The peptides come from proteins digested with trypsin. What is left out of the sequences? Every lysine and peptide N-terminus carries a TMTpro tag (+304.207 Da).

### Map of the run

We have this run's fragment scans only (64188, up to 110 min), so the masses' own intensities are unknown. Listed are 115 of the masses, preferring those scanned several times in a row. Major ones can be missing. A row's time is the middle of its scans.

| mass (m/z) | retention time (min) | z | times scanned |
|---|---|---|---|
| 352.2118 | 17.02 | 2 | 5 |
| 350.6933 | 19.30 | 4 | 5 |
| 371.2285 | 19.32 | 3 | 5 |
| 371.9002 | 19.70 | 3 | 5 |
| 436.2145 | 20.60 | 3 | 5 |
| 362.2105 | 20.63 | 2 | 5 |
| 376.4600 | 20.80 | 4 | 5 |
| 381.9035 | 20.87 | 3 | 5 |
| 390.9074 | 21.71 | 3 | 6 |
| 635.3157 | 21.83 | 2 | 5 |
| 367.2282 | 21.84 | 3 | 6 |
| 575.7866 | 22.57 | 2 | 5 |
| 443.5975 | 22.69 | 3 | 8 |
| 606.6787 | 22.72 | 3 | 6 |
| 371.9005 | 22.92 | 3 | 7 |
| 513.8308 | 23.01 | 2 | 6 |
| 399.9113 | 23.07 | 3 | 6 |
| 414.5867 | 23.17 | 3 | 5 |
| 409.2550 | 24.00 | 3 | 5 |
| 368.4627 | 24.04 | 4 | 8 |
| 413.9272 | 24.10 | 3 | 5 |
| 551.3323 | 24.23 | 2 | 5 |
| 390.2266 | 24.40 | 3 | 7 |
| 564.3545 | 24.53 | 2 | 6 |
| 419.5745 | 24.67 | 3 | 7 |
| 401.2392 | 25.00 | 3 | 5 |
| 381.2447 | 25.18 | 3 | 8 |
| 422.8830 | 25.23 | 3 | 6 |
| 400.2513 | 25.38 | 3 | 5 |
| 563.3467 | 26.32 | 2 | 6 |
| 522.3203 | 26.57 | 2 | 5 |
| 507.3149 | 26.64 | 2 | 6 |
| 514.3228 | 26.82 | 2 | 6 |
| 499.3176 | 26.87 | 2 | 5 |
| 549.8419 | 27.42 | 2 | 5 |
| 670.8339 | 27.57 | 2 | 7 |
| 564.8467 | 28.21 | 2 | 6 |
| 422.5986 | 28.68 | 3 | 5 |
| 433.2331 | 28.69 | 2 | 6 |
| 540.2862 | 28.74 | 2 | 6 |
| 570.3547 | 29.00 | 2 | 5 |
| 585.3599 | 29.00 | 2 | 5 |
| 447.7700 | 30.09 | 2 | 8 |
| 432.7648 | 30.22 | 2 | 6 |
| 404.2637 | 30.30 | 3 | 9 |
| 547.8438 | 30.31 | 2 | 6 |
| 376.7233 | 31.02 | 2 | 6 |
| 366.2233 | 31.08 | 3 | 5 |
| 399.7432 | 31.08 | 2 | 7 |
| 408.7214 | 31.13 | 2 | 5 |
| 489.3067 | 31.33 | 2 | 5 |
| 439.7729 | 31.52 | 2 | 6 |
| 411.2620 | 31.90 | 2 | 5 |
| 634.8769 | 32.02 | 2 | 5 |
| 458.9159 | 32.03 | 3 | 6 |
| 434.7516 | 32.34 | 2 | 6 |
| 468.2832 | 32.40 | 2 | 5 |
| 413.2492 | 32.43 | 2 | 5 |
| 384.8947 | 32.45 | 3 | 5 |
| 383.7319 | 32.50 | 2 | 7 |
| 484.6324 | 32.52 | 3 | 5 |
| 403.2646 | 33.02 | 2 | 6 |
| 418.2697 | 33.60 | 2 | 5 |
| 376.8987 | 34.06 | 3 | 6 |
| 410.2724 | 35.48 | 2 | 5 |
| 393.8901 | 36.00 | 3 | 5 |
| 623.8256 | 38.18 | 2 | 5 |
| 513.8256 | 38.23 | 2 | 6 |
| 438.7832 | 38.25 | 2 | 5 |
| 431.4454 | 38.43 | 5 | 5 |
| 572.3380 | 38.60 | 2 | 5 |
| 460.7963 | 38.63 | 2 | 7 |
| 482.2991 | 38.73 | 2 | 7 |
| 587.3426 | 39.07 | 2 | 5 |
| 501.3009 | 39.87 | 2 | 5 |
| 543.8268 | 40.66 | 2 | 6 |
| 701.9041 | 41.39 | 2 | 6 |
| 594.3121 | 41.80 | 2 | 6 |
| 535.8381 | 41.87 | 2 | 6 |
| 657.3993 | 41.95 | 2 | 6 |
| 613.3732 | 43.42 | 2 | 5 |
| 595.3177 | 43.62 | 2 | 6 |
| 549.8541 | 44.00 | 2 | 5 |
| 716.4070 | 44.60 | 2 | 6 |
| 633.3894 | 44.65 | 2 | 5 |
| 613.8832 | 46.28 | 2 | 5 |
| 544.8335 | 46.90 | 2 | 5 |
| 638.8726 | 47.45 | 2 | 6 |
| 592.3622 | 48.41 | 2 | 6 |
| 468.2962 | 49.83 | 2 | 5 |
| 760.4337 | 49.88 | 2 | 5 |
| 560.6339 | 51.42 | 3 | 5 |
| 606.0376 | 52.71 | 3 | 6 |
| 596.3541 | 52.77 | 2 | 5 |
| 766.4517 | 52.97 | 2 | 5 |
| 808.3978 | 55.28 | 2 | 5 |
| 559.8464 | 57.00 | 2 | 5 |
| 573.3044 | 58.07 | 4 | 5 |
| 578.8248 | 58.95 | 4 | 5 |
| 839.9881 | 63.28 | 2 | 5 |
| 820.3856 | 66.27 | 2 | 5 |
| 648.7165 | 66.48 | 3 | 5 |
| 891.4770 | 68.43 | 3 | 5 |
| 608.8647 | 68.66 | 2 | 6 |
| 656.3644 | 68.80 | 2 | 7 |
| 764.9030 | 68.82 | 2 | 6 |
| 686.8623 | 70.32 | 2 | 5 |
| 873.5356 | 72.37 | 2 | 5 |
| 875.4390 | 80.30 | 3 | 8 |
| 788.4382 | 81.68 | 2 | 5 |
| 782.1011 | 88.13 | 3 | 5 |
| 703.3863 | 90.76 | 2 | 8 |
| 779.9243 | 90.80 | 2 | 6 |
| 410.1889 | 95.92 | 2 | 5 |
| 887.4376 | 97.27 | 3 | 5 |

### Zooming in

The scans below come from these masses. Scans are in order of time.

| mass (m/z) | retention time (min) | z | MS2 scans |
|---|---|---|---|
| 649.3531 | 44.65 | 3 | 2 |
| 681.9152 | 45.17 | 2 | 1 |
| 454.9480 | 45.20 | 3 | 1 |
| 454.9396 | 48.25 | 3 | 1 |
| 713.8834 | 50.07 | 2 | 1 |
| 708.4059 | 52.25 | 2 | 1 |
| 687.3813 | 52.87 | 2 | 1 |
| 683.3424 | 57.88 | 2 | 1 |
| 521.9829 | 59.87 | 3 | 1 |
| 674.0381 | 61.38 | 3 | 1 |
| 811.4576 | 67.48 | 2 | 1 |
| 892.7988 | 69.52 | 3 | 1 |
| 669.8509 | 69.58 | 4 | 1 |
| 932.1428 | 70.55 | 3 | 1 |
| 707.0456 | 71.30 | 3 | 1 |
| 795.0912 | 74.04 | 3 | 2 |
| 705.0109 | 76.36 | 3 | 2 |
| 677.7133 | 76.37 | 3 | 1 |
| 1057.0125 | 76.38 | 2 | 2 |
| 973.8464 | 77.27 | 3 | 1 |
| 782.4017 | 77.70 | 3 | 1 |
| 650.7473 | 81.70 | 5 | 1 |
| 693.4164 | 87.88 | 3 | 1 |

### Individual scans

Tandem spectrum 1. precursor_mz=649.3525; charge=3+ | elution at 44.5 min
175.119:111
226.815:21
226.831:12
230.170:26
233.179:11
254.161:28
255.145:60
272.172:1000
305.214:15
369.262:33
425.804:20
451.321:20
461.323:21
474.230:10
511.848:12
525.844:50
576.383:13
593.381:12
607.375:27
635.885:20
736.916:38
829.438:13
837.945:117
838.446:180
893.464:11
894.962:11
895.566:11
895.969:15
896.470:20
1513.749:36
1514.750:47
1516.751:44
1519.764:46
Fragment annotation: y1 175.119, y2 272.172, y4 474.230, b1²⁺ 369.262, b2²⁺ 425.804, b3²⁺ 461.323, b4²⁺ 525.844, b5²⁺ 607.375, b6²⁺ 635.885, b8²⁺ 736.916, b10²⁺ 837.945, y2-H2O 254.161, y2-NH3 255.145, b10-NH3²⁺ 829.438, whole tag 305.214, b10²⁺+i 838.446
Suggested sequence: KIAEYGSDSDPR 0.99

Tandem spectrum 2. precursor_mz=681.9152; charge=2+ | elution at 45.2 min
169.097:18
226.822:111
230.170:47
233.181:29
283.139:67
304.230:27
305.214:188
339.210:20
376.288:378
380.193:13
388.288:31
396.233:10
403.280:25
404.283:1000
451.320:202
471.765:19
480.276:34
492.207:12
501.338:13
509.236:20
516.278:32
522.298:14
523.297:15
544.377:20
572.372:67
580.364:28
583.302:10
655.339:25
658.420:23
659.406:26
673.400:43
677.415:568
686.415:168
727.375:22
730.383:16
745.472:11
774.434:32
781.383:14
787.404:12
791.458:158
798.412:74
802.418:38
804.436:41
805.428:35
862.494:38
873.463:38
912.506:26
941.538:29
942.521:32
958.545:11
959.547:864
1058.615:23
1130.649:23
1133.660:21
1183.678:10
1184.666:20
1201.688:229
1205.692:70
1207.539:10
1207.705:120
Fragment annotation: y1 451.320, y2 580.364, y3 677.415, y4 791.458, y4²⁺ 396.233, y5 862.494, y6 959.547, y6²⁺ 480.276, b1 404.283, b2 501.338, b3 572.372, b4 686.415, b6 912.506, y3-H2O 659.406, y4-NH3 774.434, y6-H2O 941.538, y6-NH3 942.521, y6-NH3²⁺ 471.765, a1 376.288, a3 544.377, a4 658.420, precursor-NH3²⁺ 673.400, int PA 169.097, int PAN 283.139, int PANP 380.193, int PANPE 509.236, whole tag 305.214
Suggested sequence: VPANPEK 0.99

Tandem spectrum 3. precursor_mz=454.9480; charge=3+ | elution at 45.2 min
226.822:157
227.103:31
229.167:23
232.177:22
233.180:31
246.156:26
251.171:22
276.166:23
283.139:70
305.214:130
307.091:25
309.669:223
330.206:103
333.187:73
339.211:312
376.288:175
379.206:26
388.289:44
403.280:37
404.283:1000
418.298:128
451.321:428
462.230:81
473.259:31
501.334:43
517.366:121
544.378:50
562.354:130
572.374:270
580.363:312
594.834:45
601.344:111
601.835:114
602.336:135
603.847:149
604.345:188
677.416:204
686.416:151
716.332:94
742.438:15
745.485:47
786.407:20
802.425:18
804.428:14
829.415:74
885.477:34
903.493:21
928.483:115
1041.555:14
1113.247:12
The same neutral mass as scan 2, in a different charge state and at about the same time. Shared peaks include scan 2's b1, b2, b3, b4, y1, y2 and y3.
Fragment annotation: y1 451.321, y2 580.363, y3 677.416, y3²⁺ 339.211, b1 404.283, b2 501.334, b3 572.374, b4 686.416, y2-H2O 562.354, y3-H2O²⁺ 330.206, a1 376.288, a3 544.378, int PE 227.103, int PAN 283.139, whole tag 305.214
Suggested sequence: VPANPEK 0.95

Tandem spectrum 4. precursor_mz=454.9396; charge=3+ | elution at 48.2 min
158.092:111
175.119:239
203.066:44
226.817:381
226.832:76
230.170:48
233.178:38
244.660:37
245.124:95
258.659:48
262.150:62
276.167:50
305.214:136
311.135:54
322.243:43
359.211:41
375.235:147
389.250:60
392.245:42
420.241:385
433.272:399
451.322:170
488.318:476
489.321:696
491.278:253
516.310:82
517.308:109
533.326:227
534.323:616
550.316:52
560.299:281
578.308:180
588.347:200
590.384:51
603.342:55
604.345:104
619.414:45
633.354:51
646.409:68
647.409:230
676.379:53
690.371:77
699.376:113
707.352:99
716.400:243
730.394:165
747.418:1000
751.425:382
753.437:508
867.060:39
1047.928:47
Fragment annotation: y1 175.119, y2 276.167, y3 389.250, y4 517.308, y5 588.347, y6 716.400, b1 433.272, b2 534.323, b3 647.409, y1-NH3 158.092, y6-NH3 699.376, b2-H2O 516.310, a3 619.414, whole tag 305.214
Suggested sequence: QTLQAQLTR 0.99

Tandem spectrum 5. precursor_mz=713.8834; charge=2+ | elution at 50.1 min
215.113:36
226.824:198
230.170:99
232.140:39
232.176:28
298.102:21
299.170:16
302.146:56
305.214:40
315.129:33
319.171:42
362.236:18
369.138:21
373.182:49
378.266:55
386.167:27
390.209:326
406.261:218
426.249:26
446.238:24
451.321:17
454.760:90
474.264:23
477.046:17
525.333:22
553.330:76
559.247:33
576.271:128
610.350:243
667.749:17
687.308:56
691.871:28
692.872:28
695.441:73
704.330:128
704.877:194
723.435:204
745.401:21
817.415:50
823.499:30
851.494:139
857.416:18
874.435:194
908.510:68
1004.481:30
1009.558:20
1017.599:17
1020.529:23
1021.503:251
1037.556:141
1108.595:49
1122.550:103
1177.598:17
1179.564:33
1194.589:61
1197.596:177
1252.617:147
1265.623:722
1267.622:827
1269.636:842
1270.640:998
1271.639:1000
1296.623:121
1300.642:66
Fragment annotation: y2 232.140, y3 319.171, y4 390.209, y6 576.271, y7 704.330, y8 817.415, y9 874.435, y10 1021.503, b1 406.261, b2 553.330, b3 610.350, b4 723.435, b5 851.494, b6 908.510, b7 1037.556, b8 1108.595, y2-NH3 215.113, y3-NH3 302.146, y4-NH3 373.182, y6-NH3 559.247, y7-NH3 687.308, y9-NH3 857.416, y10-NH3 1004.481, b7-NH3 1020.529, a1 378.266, a2 525.333, a4 695.441, a5 823.499, a7 1009.558, precursor-H2O²⁺ 704.877, int GIQ 299.170, int QGE 315.129, int QGEA 386.167, int FGIQ 446.238, whole tag 305.214
Suggested sequence: TFGIQGEASGR 0.99

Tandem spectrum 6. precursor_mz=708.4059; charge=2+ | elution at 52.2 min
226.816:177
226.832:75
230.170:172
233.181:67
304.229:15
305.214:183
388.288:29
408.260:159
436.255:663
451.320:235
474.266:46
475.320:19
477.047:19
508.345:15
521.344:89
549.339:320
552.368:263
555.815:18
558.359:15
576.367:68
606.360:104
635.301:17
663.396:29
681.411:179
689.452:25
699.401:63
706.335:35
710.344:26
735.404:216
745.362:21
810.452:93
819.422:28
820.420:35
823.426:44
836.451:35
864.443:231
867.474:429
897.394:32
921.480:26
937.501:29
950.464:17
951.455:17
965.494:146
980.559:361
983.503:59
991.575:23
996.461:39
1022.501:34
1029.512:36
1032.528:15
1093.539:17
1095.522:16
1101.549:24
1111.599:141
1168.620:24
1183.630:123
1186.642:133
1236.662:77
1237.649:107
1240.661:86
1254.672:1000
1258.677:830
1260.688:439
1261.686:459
Fragment annotation: y1 451.320, y2 552.368, y3 681.411, y4 810.452, y5 867.474, y6 980.559, b1 436.255, b2 549.339, b3 606.360, b4 735.404, b5 864.443, b6 965.494, y3-H2O 663.396, a1 408.260, a2 521.344, a5 836.451, a6 937.501, precursor-H2O²⁺ 699.401, whole tag 305.214
Suggested sequence: MIGEETK 0.99

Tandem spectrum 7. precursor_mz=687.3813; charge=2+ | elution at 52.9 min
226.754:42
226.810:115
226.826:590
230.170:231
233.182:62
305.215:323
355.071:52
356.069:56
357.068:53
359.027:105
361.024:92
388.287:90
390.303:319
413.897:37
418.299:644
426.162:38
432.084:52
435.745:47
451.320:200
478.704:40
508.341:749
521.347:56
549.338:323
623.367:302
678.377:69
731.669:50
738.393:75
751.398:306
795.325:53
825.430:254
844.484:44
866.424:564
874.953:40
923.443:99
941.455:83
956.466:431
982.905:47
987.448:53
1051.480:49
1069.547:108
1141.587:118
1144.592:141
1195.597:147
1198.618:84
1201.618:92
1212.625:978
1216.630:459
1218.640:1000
Fragment annotation: y1 451.320, y2 508.341, y3 623.367, y4 738.393, y5 825.430, y6 956.466, b1 418.299, b2 549.338, b4 751.398, b5 866.424, b6 923.443, a1 390.303, a2 521.347, precursor-H2O²⁺ 678.377, whole tag 305.215
Suggested sequence: LMSDDGK 0.99

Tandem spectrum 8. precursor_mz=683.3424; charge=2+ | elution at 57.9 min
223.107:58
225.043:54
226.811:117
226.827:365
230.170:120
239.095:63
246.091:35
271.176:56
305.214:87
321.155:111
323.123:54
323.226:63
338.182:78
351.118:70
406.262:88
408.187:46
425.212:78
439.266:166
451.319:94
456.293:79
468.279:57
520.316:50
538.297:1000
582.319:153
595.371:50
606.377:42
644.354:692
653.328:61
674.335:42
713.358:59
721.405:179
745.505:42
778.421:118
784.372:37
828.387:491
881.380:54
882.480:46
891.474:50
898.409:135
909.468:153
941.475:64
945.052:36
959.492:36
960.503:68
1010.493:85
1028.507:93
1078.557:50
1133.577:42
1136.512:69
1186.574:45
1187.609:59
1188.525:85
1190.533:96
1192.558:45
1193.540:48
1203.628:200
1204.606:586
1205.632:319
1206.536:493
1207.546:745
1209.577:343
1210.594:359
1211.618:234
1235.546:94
Fragment annotation: y2 338.182, y3 425.212, y4 538.297, y5 653.328, y6 784.372, y7 898.409, b1 468.279, b2 582.319, b3 713.358, b4 828.387, b5 941.475, b6 1028.507, y2-NH3 321.155, y3-NH3 408.187, y7-NH3 881.380, b6-H2O 1010.493, precursor-H2O²⁺ 674.335, whole tag 305.214
Suggested sequence: YNMDLSYR 0.99

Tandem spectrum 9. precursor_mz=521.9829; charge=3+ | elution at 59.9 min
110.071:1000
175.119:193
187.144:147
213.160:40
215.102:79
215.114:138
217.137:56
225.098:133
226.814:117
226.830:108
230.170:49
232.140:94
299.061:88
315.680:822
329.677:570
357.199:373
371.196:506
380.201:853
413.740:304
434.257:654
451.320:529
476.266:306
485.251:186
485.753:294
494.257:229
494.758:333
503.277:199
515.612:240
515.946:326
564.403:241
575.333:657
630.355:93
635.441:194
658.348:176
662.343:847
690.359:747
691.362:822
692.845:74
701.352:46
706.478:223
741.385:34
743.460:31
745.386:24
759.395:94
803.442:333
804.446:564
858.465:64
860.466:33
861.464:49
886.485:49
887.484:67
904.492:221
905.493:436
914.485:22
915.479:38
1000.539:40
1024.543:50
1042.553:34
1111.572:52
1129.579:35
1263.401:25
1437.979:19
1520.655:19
Fragment annotation: y1 451.320, y2 564.403, y3 635.441, y4 706.478, b3 662.343, b4 759.395, b5 858.465, b7 1000.539, b4-H2O 741.385
Suggested sequence: QNDPVAALK 0.90
Another precursor seems to contribute: ESHTIDVLMGR, 3+, precursor 521.28. Ions: y1 175.119, y2 232.140, y4 476.266, y5 575.333, b3 658.348, y6 690.359, y7 803.442, y8 904.492

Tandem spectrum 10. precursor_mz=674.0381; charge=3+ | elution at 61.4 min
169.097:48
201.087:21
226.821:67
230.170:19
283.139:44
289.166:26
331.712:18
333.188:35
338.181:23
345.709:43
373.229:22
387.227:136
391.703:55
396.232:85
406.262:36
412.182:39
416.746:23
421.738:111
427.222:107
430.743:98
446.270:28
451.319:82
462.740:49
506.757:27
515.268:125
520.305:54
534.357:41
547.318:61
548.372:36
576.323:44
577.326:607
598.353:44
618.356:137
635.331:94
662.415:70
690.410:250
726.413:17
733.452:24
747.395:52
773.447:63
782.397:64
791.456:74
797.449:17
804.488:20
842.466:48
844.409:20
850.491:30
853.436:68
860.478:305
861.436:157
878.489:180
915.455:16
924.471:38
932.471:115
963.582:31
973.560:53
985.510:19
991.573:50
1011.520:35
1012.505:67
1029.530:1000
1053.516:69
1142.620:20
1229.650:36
Fragment annotation: y3 333.188, y4 446.270, y5 547.318, y6 618.356, y7 747.395, y8 861.436, y9 932.471, y10 1029.530, y10²⁺ 515.268, y11 1142.620, y12 1229.650, b1 406.262, b3 520.305, b4 577.326, b5 690.410, b6 791.456, b7 878.489, b8 991.573, y8-NH3 844.409, y9-NH3 915.455, y10-H2O 1011.520, y10-NH3 1012.505, y10-NH3²⁺ 506.757, b6-H2O 773.447, b7-H2O 860.478, b8-H2O 973.560, a5 662.415, a7 850.491, a8 963.582, int PA 169.097, int EA 201.087, int PAN 283.139, int PANE 412.182
Suggested sequence: TGGGLTSLPANEATLSAR 0.99
Another precursor seems to contribute: TNDFAAEVAAQM[Oxidation]K, 3+, precursor 674.03. Ions: y1 451.319, y2 598.353, b3 635.331, y3 726.413, b4 782.397, y4 797.449, b5 853.436, b6 924.471, b7 1053.516

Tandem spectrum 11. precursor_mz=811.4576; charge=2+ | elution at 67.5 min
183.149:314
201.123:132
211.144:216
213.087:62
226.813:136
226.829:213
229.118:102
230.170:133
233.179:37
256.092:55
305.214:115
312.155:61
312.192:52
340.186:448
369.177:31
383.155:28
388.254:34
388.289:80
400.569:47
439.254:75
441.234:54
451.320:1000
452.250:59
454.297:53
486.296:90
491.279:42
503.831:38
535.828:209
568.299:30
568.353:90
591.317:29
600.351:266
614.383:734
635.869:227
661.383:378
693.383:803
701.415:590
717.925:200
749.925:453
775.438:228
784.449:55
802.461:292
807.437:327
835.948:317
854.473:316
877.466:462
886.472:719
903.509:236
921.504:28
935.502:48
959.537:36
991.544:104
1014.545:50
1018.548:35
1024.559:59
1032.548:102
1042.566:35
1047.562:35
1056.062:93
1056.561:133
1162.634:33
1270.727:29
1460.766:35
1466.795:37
Fragment annotation: y1 451.320, y4 784.449, y6 1018.548, b2 491.279, precursor-H2O²⁺ 802.461, whole tag 305.214
Suggested sequence: DALYAEGFK 0.90
Another precursor seems to contribute: M[Oxidation]SKVEADLNGTPIEVETTSYK, 4+, precursor 810.94. Ions: y2 614.383, y3 701.415, y5 903.509, y6 1032.548, b6 1270.727

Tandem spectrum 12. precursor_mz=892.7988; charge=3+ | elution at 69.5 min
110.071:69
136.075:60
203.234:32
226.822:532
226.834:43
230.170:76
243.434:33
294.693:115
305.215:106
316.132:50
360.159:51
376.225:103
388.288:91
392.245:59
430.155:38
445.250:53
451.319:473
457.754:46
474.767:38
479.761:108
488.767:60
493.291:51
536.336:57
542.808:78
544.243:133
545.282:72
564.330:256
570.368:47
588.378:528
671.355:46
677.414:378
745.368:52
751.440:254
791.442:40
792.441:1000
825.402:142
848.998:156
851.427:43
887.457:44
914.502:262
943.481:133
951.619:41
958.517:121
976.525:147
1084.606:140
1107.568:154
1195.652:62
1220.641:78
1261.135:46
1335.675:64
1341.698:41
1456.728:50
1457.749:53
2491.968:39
Fragment annotation: y1 451.319, y2 588.378, y2²⁺ 294.693, y3 751.440, y3²⁺ 376.225, y4 914.502, y4²⁺ 457.754, y6 1084.606, y6²⁺ 542.808, y8 1341.698, y8²⁺ 671.355, y9 1456.728, b1 392.245, b2 493.291, b3 564.330, b4 677.414, b5 792.441, b7 976.525, b8 1107.568, b9 1220.641, b10 1335.675, y2-H2O 570.368, y7-NH3 1195.652, b7-H2O 958.517, a3 536.336, int PSM 316.132, int MID 360.159, int DEQG 430.155, int PSMID 544.243, immonium H 110.071, immonium Y 136.075, whole tag 305.215
Suggested sequence: STAIDPSMIDEQGIYYHK 0.99

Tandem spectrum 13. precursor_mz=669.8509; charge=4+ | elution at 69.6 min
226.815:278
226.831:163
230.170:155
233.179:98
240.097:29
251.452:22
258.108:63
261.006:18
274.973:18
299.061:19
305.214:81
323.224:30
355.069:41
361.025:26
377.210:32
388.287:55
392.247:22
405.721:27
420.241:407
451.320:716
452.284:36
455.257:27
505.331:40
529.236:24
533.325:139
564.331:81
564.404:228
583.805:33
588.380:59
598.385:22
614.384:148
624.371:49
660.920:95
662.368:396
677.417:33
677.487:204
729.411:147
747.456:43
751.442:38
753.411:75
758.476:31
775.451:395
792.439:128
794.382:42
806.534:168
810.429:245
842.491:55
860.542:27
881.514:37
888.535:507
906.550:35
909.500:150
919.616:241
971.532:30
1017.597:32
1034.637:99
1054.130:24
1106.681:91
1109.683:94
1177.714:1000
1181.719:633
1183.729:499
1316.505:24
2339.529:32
The same neutral mass as scan 12, at another charge and at about the same time. Shared peaks include scan 12's b1, b3, b4, b5, y1, y2 and y3.
Fragment annotation: y1 451.320, y2 588.380, y3 751.442, b1 392.247, b3 564.331, b4 677.417, b5 792.439, whole tag 305.214
Suggested sequence: STAIDPSMIDEQGIYYHK 0.90

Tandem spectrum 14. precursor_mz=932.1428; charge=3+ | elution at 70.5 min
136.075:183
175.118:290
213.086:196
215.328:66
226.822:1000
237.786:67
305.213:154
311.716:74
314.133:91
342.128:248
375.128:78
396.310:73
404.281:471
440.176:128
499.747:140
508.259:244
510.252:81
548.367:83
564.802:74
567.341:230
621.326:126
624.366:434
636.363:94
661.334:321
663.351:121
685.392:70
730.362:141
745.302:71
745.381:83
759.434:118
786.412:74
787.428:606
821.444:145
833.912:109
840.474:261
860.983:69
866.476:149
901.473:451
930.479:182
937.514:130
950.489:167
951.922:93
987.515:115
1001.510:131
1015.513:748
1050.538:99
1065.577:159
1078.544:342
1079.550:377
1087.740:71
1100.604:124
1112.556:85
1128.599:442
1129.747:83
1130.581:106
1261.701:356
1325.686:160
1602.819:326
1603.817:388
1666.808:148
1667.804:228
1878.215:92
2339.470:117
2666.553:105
Fragment annotation: y1 175.118, y6 730.362, y8 930.479, y9 1001.510, y12 1325.686, y12²⁺ 663.351, y15 1666.808, y15²⁺ 833.912, b1 404.281, b2 567.341, b3 624.366, b4 787.428, b5 901.473, b6 1015.513, b7 1128.599, y8-CH4SO 866.476, y9-CH4SO 937.514, y10-CH4SO 1065.577, y10-NH3 1112.556, y12-CH4SO 1261.701, y15-CH4SO 1602.819, a4 759.434, a6 987.515, a7 1100.604, int PDE 342.128, immonium Y 136.075, whole tag 305.213, y15-CH4SO+i 1603.817, y15+i 1667.804
Suggested sequence: VYGYNNIPDEPVQASLIM[Oxidation]GTHR 0.99

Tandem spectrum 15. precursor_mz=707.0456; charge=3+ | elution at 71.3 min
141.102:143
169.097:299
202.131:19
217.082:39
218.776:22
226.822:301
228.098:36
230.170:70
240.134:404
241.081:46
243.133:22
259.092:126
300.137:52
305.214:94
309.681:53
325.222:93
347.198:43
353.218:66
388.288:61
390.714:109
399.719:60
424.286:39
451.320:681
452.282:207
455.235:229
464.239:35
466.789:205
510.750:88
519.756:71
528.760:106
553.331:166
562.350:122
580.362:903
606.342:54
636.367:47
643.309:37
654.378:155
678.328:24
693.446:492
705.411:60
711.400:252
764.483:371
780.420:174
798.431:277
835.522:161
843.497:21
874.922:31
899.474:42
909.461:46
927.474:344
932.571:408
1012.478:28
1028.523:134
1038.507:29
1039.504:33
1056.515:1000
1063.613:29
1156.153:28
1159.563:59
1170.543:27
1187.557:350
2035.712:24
Fragment annotation: y1 451.320, y2 580.362, y3 693.446, y4 764.483, y5 835.522, y6 932.571, y6²⁺ 466.789, y7 1063.613, b1 452.282, b2 553.331, b3 654.378, b4 711.400, b5 798.431, b6 927.474, b7 1056.515, b8 1187.557, y2-H2O 562.350, b3-H2O 636.367, b5-H2O 780.420, b6-H2O 909.461, b7-H2O 1038.507, a1 424.286, a6 899.474, a7 1028.523, a8 1159.563, int PA-CO 141.102, int PA 169.097, int SE 217.082, int PAA 240.134, int EE-H2O 241.081, int LE 243.133, int EE 259.092, int MPA 300.137, int PAAL 353.218, whole tag 305.214, b7-H2O+i 1039.504
Suggested sequence: FTTGSEEMPAALEK 0.99

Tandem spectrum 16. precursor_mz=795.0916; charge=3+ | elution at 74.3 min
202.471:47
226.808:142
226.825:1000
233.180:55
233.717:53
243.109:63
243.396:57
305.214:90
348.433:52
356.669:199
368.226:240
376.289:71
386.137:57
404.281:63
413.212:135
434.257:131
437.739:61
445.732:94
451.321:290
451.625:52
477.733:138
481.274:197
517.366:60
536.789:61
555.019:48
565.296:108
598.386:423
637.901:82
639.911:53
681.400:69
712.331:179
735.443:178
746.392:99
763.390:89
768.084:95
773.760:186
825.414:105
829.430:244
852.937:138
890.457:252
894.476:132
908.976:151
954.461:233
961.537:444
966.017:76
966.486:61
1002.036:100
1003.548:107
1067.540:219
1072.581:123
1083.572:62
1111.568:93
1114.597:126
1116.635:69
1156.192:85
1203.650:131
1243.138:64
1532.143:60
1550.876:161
Fragment annotation: y1 451.321, y2 598.386, y3 735.443, y3²⁺ 368.226, y5 961.537, y5²⁺ 481.274, y7 1203.650, b1 434.257, b2 565.296, b3 712.331, b4 825.414, b5 954.461, b6 1067.540, y6-NH3 1072.581, y6-NH3²⁺ 536.789, b5-CH4SO 890.457, b6-CH4SO 1003.548, precursor-CH4SO³⁺ 773.760, whole tag 305.214
Suggested sequence: EMM[Oxidation]LELINQPEHFK 0.98

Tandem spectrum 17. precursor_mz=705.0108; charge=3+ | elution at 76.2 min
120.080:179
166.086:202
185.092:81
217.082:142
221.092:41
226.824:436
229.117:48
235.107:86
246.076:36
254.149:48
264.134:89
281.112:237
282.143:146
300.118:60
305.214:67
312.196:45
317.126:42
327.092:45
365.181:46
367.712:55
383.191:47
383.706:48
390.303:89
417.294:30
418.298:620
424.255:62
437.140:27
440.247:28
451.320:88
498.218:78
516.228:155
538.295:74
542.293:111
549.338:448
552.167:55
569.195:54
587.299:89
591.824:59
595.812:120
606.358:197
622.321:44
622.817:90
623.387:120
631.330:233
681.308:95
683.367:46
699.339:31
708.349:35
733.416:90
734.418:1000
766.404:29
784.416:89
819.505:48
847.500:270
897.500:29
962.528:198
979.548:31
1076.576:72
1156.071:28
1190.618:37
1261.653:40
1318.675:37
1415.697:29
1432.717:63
Fragment annotation: y1 166.086, y2 281.112, y6 681.308, b1 418.298, b2 549.338, b3 606.358, b4 734.418, b5 847.500, b6 962.528, b7 1076.576, b8 1190.618, b9 1261.653, b10 1318.675, b11 1432.717, b11-NH3 1415.697, a1 390.303, a5 819.505, precursor-NH3³⁺ 699.339, int TD 217.082, int ID 229.117, int MGQ 317.126, int PTTTD 516.228, immonium F 120.080, whole tag 305.214
Suggested sequence: IMGQIDNNAGNPTTTDF 0.99

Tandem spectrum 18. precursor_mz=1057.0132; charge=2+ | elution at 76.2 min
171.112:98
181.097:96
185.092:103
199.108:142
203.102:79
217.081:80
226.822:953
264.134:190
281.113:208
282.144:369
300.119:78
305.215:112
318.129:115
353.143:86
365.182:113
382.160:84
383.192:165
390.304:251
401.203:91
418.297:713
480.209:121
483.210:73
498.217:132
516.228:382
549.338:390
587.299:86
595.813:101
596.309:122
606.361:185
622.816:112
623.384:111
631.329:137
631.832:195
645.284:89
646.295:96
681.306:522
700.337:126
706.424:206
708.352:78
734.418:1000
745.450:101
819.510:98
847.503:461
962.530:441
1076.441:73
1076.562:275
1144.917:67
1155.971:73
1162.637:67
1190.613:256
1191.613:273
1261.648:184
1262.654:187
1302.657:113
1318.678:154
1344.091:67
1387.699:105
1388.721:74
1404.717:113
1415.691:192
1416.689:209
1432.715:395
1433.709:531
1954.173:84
The same neutral mass as scan 17, at another charge and at about the same time. The peaks in common include that scan's b6, b7, b8, b9, b10, b11, y2 and y6.
Fragment annotation: y2 281.113, y3 382.160, y4 483.210, y6 681.306, b1 418.297, b2 549.338, b3 606.361, b4 734.418, b5 847.503, b6 962.530, b7 1076.562, b8 1190.613, b9 1261.648, b10 1318.678, b11 1432.715, b11-NH3 1415.691, a1 390.304, a4 706.424, a5 819.510, a11 1404.717, int PT-CO 171.112, int PT-H2O 181.097, int TT-H2O 185.092, int PT 199.108, int TT 203.102, int TD 217.081, int TTD-H2O 300.119, int TTD 318.129, int PTTT 401.203, int PTTTD 516.228, whole tag 305.215, b8+i 1191.613, b9+i 1262.654, b11-NH3+i 1416.689, b11+i 1433.709
Suggested sequence: IMGQIDNNAGNPTTTDF 0.99

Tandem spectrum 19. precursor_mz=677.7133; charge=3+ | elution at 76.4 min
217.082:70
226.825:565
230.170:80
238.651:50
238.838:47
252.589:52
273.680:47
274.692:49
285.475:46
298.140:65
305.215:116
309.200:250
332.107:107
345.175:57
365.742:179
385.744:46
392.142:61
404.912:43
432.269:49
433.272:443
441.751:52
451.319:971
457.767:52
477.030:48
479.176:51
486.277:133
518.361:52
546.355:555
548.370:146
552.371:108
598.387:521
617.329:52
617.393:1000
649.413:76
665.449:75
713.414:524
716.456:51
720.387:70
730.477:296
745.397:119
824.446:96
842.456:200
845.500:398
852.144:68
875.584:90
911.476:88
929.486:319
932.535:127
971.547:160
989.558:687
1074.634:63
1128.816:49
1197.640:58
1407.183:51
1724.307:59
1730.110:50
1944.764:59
Fragment annotation: y1 451.319, y2 598.387, y3 713.414, y4 842.456, y5 929.486, b1 433.272, b2 546.355, b3 617.393, b4 730.477, b5 845.500, b6 932.535, b7 989.558, y4-H2O 824.446, y5-H2O 911.476, b7-H2O 971.547, a2 518.361, int SE 217.082, int SED 332.107, int SGLS 345.175, int EDF 392.142, int SEDF 479.176, whole tag 305.215
Suggested sequence: QIALDSGLSEDFK 0.99

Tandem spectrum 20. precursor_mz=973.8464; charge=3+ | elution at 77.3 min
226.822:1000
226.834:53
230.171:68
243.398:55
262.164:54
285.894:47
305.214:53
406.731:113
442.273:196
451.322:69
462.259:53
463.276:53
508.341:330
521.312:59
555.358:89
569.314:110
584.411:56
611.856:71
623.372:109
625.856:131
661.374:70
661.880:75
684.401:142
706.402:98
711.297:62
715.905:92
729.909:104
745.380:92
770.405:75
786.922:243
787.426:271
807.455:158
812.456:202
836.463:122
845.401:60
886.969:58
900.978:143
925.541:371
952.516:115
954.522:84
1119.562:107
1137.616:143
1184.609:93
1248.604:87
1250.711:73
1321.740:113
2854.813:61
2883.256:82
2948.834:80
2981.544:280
Fragment annotation: y1 451.322, y2 508.341, y3 623.372, y4 770.405, y7 1119.562, y8 1248.604, b1 442.273, b2 555.358, b3 684.401, b4 812.456, b4²⁺ 406.731, b5 925.541, b5²⁺ 463.276, b7 1137.616, b7²⁺ 569.314, b8 1250.711, b8²⁺ 625.856, b9 1321.740, b9²⁺ 661.374, b10²⁺ 729.909, b11²⁺ 786.922, b12²⁺ 836.463, b13²⁺ 900.978, y4-CH4SO 706.402, y5-CH4SO 807.455, y6-CH4SO 954.522, y8-CH4SO 1184.609, precursor-CH4SO³⁺ 952.516, whole tag 305.214, b9²⁺+i 661.880, b11²⁺+i 787.426
Suggested sequence: HLEQLPDLAHNVETFTM[Oxidation]DGK 0.99

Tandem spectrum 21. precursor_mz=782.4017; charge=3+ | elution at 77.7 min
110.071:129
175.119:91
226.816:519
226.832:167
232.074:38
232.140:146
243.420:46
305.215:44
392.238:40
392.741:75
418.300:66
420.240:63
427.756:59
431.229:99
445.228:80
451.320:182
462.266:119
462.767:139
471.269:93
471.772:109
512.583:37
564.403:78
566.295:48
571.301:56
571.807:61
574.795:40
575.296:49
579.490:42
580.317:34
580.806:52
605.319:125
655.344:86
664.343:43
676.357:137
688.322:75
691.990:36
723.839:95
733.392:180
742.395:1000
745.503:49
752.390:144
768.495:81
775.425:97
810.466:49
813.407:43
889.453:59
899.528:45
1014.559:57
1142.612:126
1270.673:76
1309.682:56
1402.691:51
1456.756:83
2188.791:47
Fragment annotation: y1 175.119, y2 232.140, y9 899.528, y12 1142.612, y12²⁺ 571.807, y13 1270.673, y14 1456.756, b3 605.319, b4 752.390, b5 889.453, b5²⁺ 445.228, b9²⁺ 688.322, b10²⁺ 723.839, immonium H 110.071, whole tag 305.215
Suggested sequence: GENFHWQGDALVIGIGN[Deamidated]GR 0.95

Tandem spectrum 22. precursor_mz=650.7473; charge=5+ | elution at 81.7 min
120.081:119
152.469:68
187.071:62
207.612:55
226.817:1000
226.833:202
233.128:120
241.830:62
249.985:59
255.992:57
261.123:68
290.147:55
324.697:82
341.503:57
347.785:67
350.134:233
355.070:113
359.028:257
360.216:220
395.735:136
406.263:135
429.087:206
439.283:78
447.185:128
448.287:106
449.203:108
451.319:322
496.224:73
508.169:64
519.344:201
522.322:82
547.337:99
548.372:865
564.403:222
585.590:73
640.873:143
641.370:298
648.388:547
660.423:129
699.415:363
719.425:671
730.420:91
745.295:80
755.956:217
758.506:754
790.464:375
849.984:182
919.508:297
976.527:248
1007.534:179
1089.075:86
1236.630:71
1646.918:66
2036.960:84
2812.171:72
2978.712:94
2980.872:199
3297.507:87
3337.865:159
Fragment annotation: y1 451.319, y2 548.372, y4 758.506, y5²⁺ 448.287, y9²⁺ 699.415, y10²⁺ 755.956, y12²⁺ 849.984, y15²⁺ 1007.534, y16²⁺ 1089.075, b1 406.263, b2 519.344, b3 648.388, b4 719.425, b5 790.464, b6 919.508, b7 976.527, b9 1236.630, y8-NH3²⁺ 641.370, int EG 187.071, int PY-CO 233.128, int PY 261.123, int YGE 350.134, int EGPY 447.185, immonium F 120.081
Suggested sequence: TIEAAEGPYGEEGMIVQQFHPLPK 0.99

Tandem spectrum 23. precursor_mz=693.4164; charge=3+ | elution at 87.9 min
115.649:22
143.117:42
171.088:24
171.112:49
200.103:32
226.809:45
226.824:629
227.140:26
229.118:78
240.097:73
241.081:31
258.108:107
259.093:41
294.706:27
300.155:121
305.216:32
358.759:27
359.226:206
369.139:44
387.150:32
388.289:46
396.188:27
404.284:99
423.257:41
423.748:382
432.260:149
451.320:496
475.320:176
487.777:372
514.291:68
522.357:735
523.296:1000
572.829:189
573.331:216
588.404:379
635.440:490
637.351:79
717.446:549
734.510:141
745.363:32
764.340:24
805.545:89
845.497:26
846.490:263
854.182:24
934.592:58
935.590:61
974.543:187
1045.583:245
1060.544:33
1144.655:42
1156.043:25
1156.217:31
Fragment annotation: y1 451.320, y2 522.357, y3 635.440, y4 734.510, y5 805.545, y6 934.592, b1 404.284, b2 475.320, b3 588.404, b4 717.446, b5 846.490, b6 974.543, b7 1045.583, b8 1144.655, int AV-CO 143.117, int AV 171.112, int QA 200.103, int VE 229.118, int EQ-H2O 240.097, int EE-H2O 241.081, int EQ 258.108, int EE 259.093, int AVE 300.155, int EEQ-H2O 369.139, int EEQ 387.150, whole tag 305.216, y6+i 935.590
Suggested sequence: VALEEQAVEAVLAK 0.99

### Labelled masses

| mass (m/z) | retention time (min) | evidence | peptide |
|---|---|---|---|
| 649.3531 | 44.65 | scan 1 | KIAEYGSDSDPR |
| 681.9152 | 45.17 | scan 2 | VPANPEK |
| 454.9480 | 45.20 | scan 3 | VPANPEK |
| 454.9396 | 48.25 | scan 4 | QTLQAQLTR |
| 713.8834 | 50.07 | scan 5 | TFGIQGEASGR |
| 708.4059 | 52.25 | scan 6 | MIGEETK |
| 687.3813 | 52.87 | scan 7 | LMSDDGK |
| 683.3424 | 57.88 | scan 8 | YNMDLSYR |
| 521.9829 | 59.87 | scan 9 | QNDPVAALK |
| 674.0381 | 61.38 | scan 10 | TGGGLTSLPANEATLSAR |
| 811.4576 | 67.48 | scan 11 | DALYAEGFK |
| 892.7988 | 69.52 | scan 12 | STAIDPSMIDEQGIYYHK |
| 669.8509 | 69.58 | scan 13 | STAIDPSMIDEQGIYYHK |
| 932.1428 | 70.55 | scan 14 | VYGYNNIPDEPVQASLIM[Oxidation]GTHR |
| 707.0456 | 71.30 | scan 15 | FTTGSEEMPAALEK |
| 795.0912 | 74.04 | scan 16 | EMM[Oxidation]LELINQPEHFK |
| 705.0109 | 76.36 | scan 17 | IMGQIDNNAGNPTTTDF |
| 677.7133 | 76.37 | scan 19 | QIALDSGLSEDFK |
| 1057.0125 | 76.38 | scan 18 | IMGQIDNNAGNPTTTDF |
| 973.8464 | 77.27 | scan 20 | HLEQLPDLAHNVETFTM[Oxidation]DGK |
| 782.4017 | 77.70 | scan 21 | GENFHWQGDALVIGIGN[Deamidated]GR |
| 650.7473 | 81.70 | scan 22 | TIEAAEGPYGEEGMIVQQFHPLPK |
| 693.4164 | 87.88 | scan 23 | VALEEQAVEAVLAK |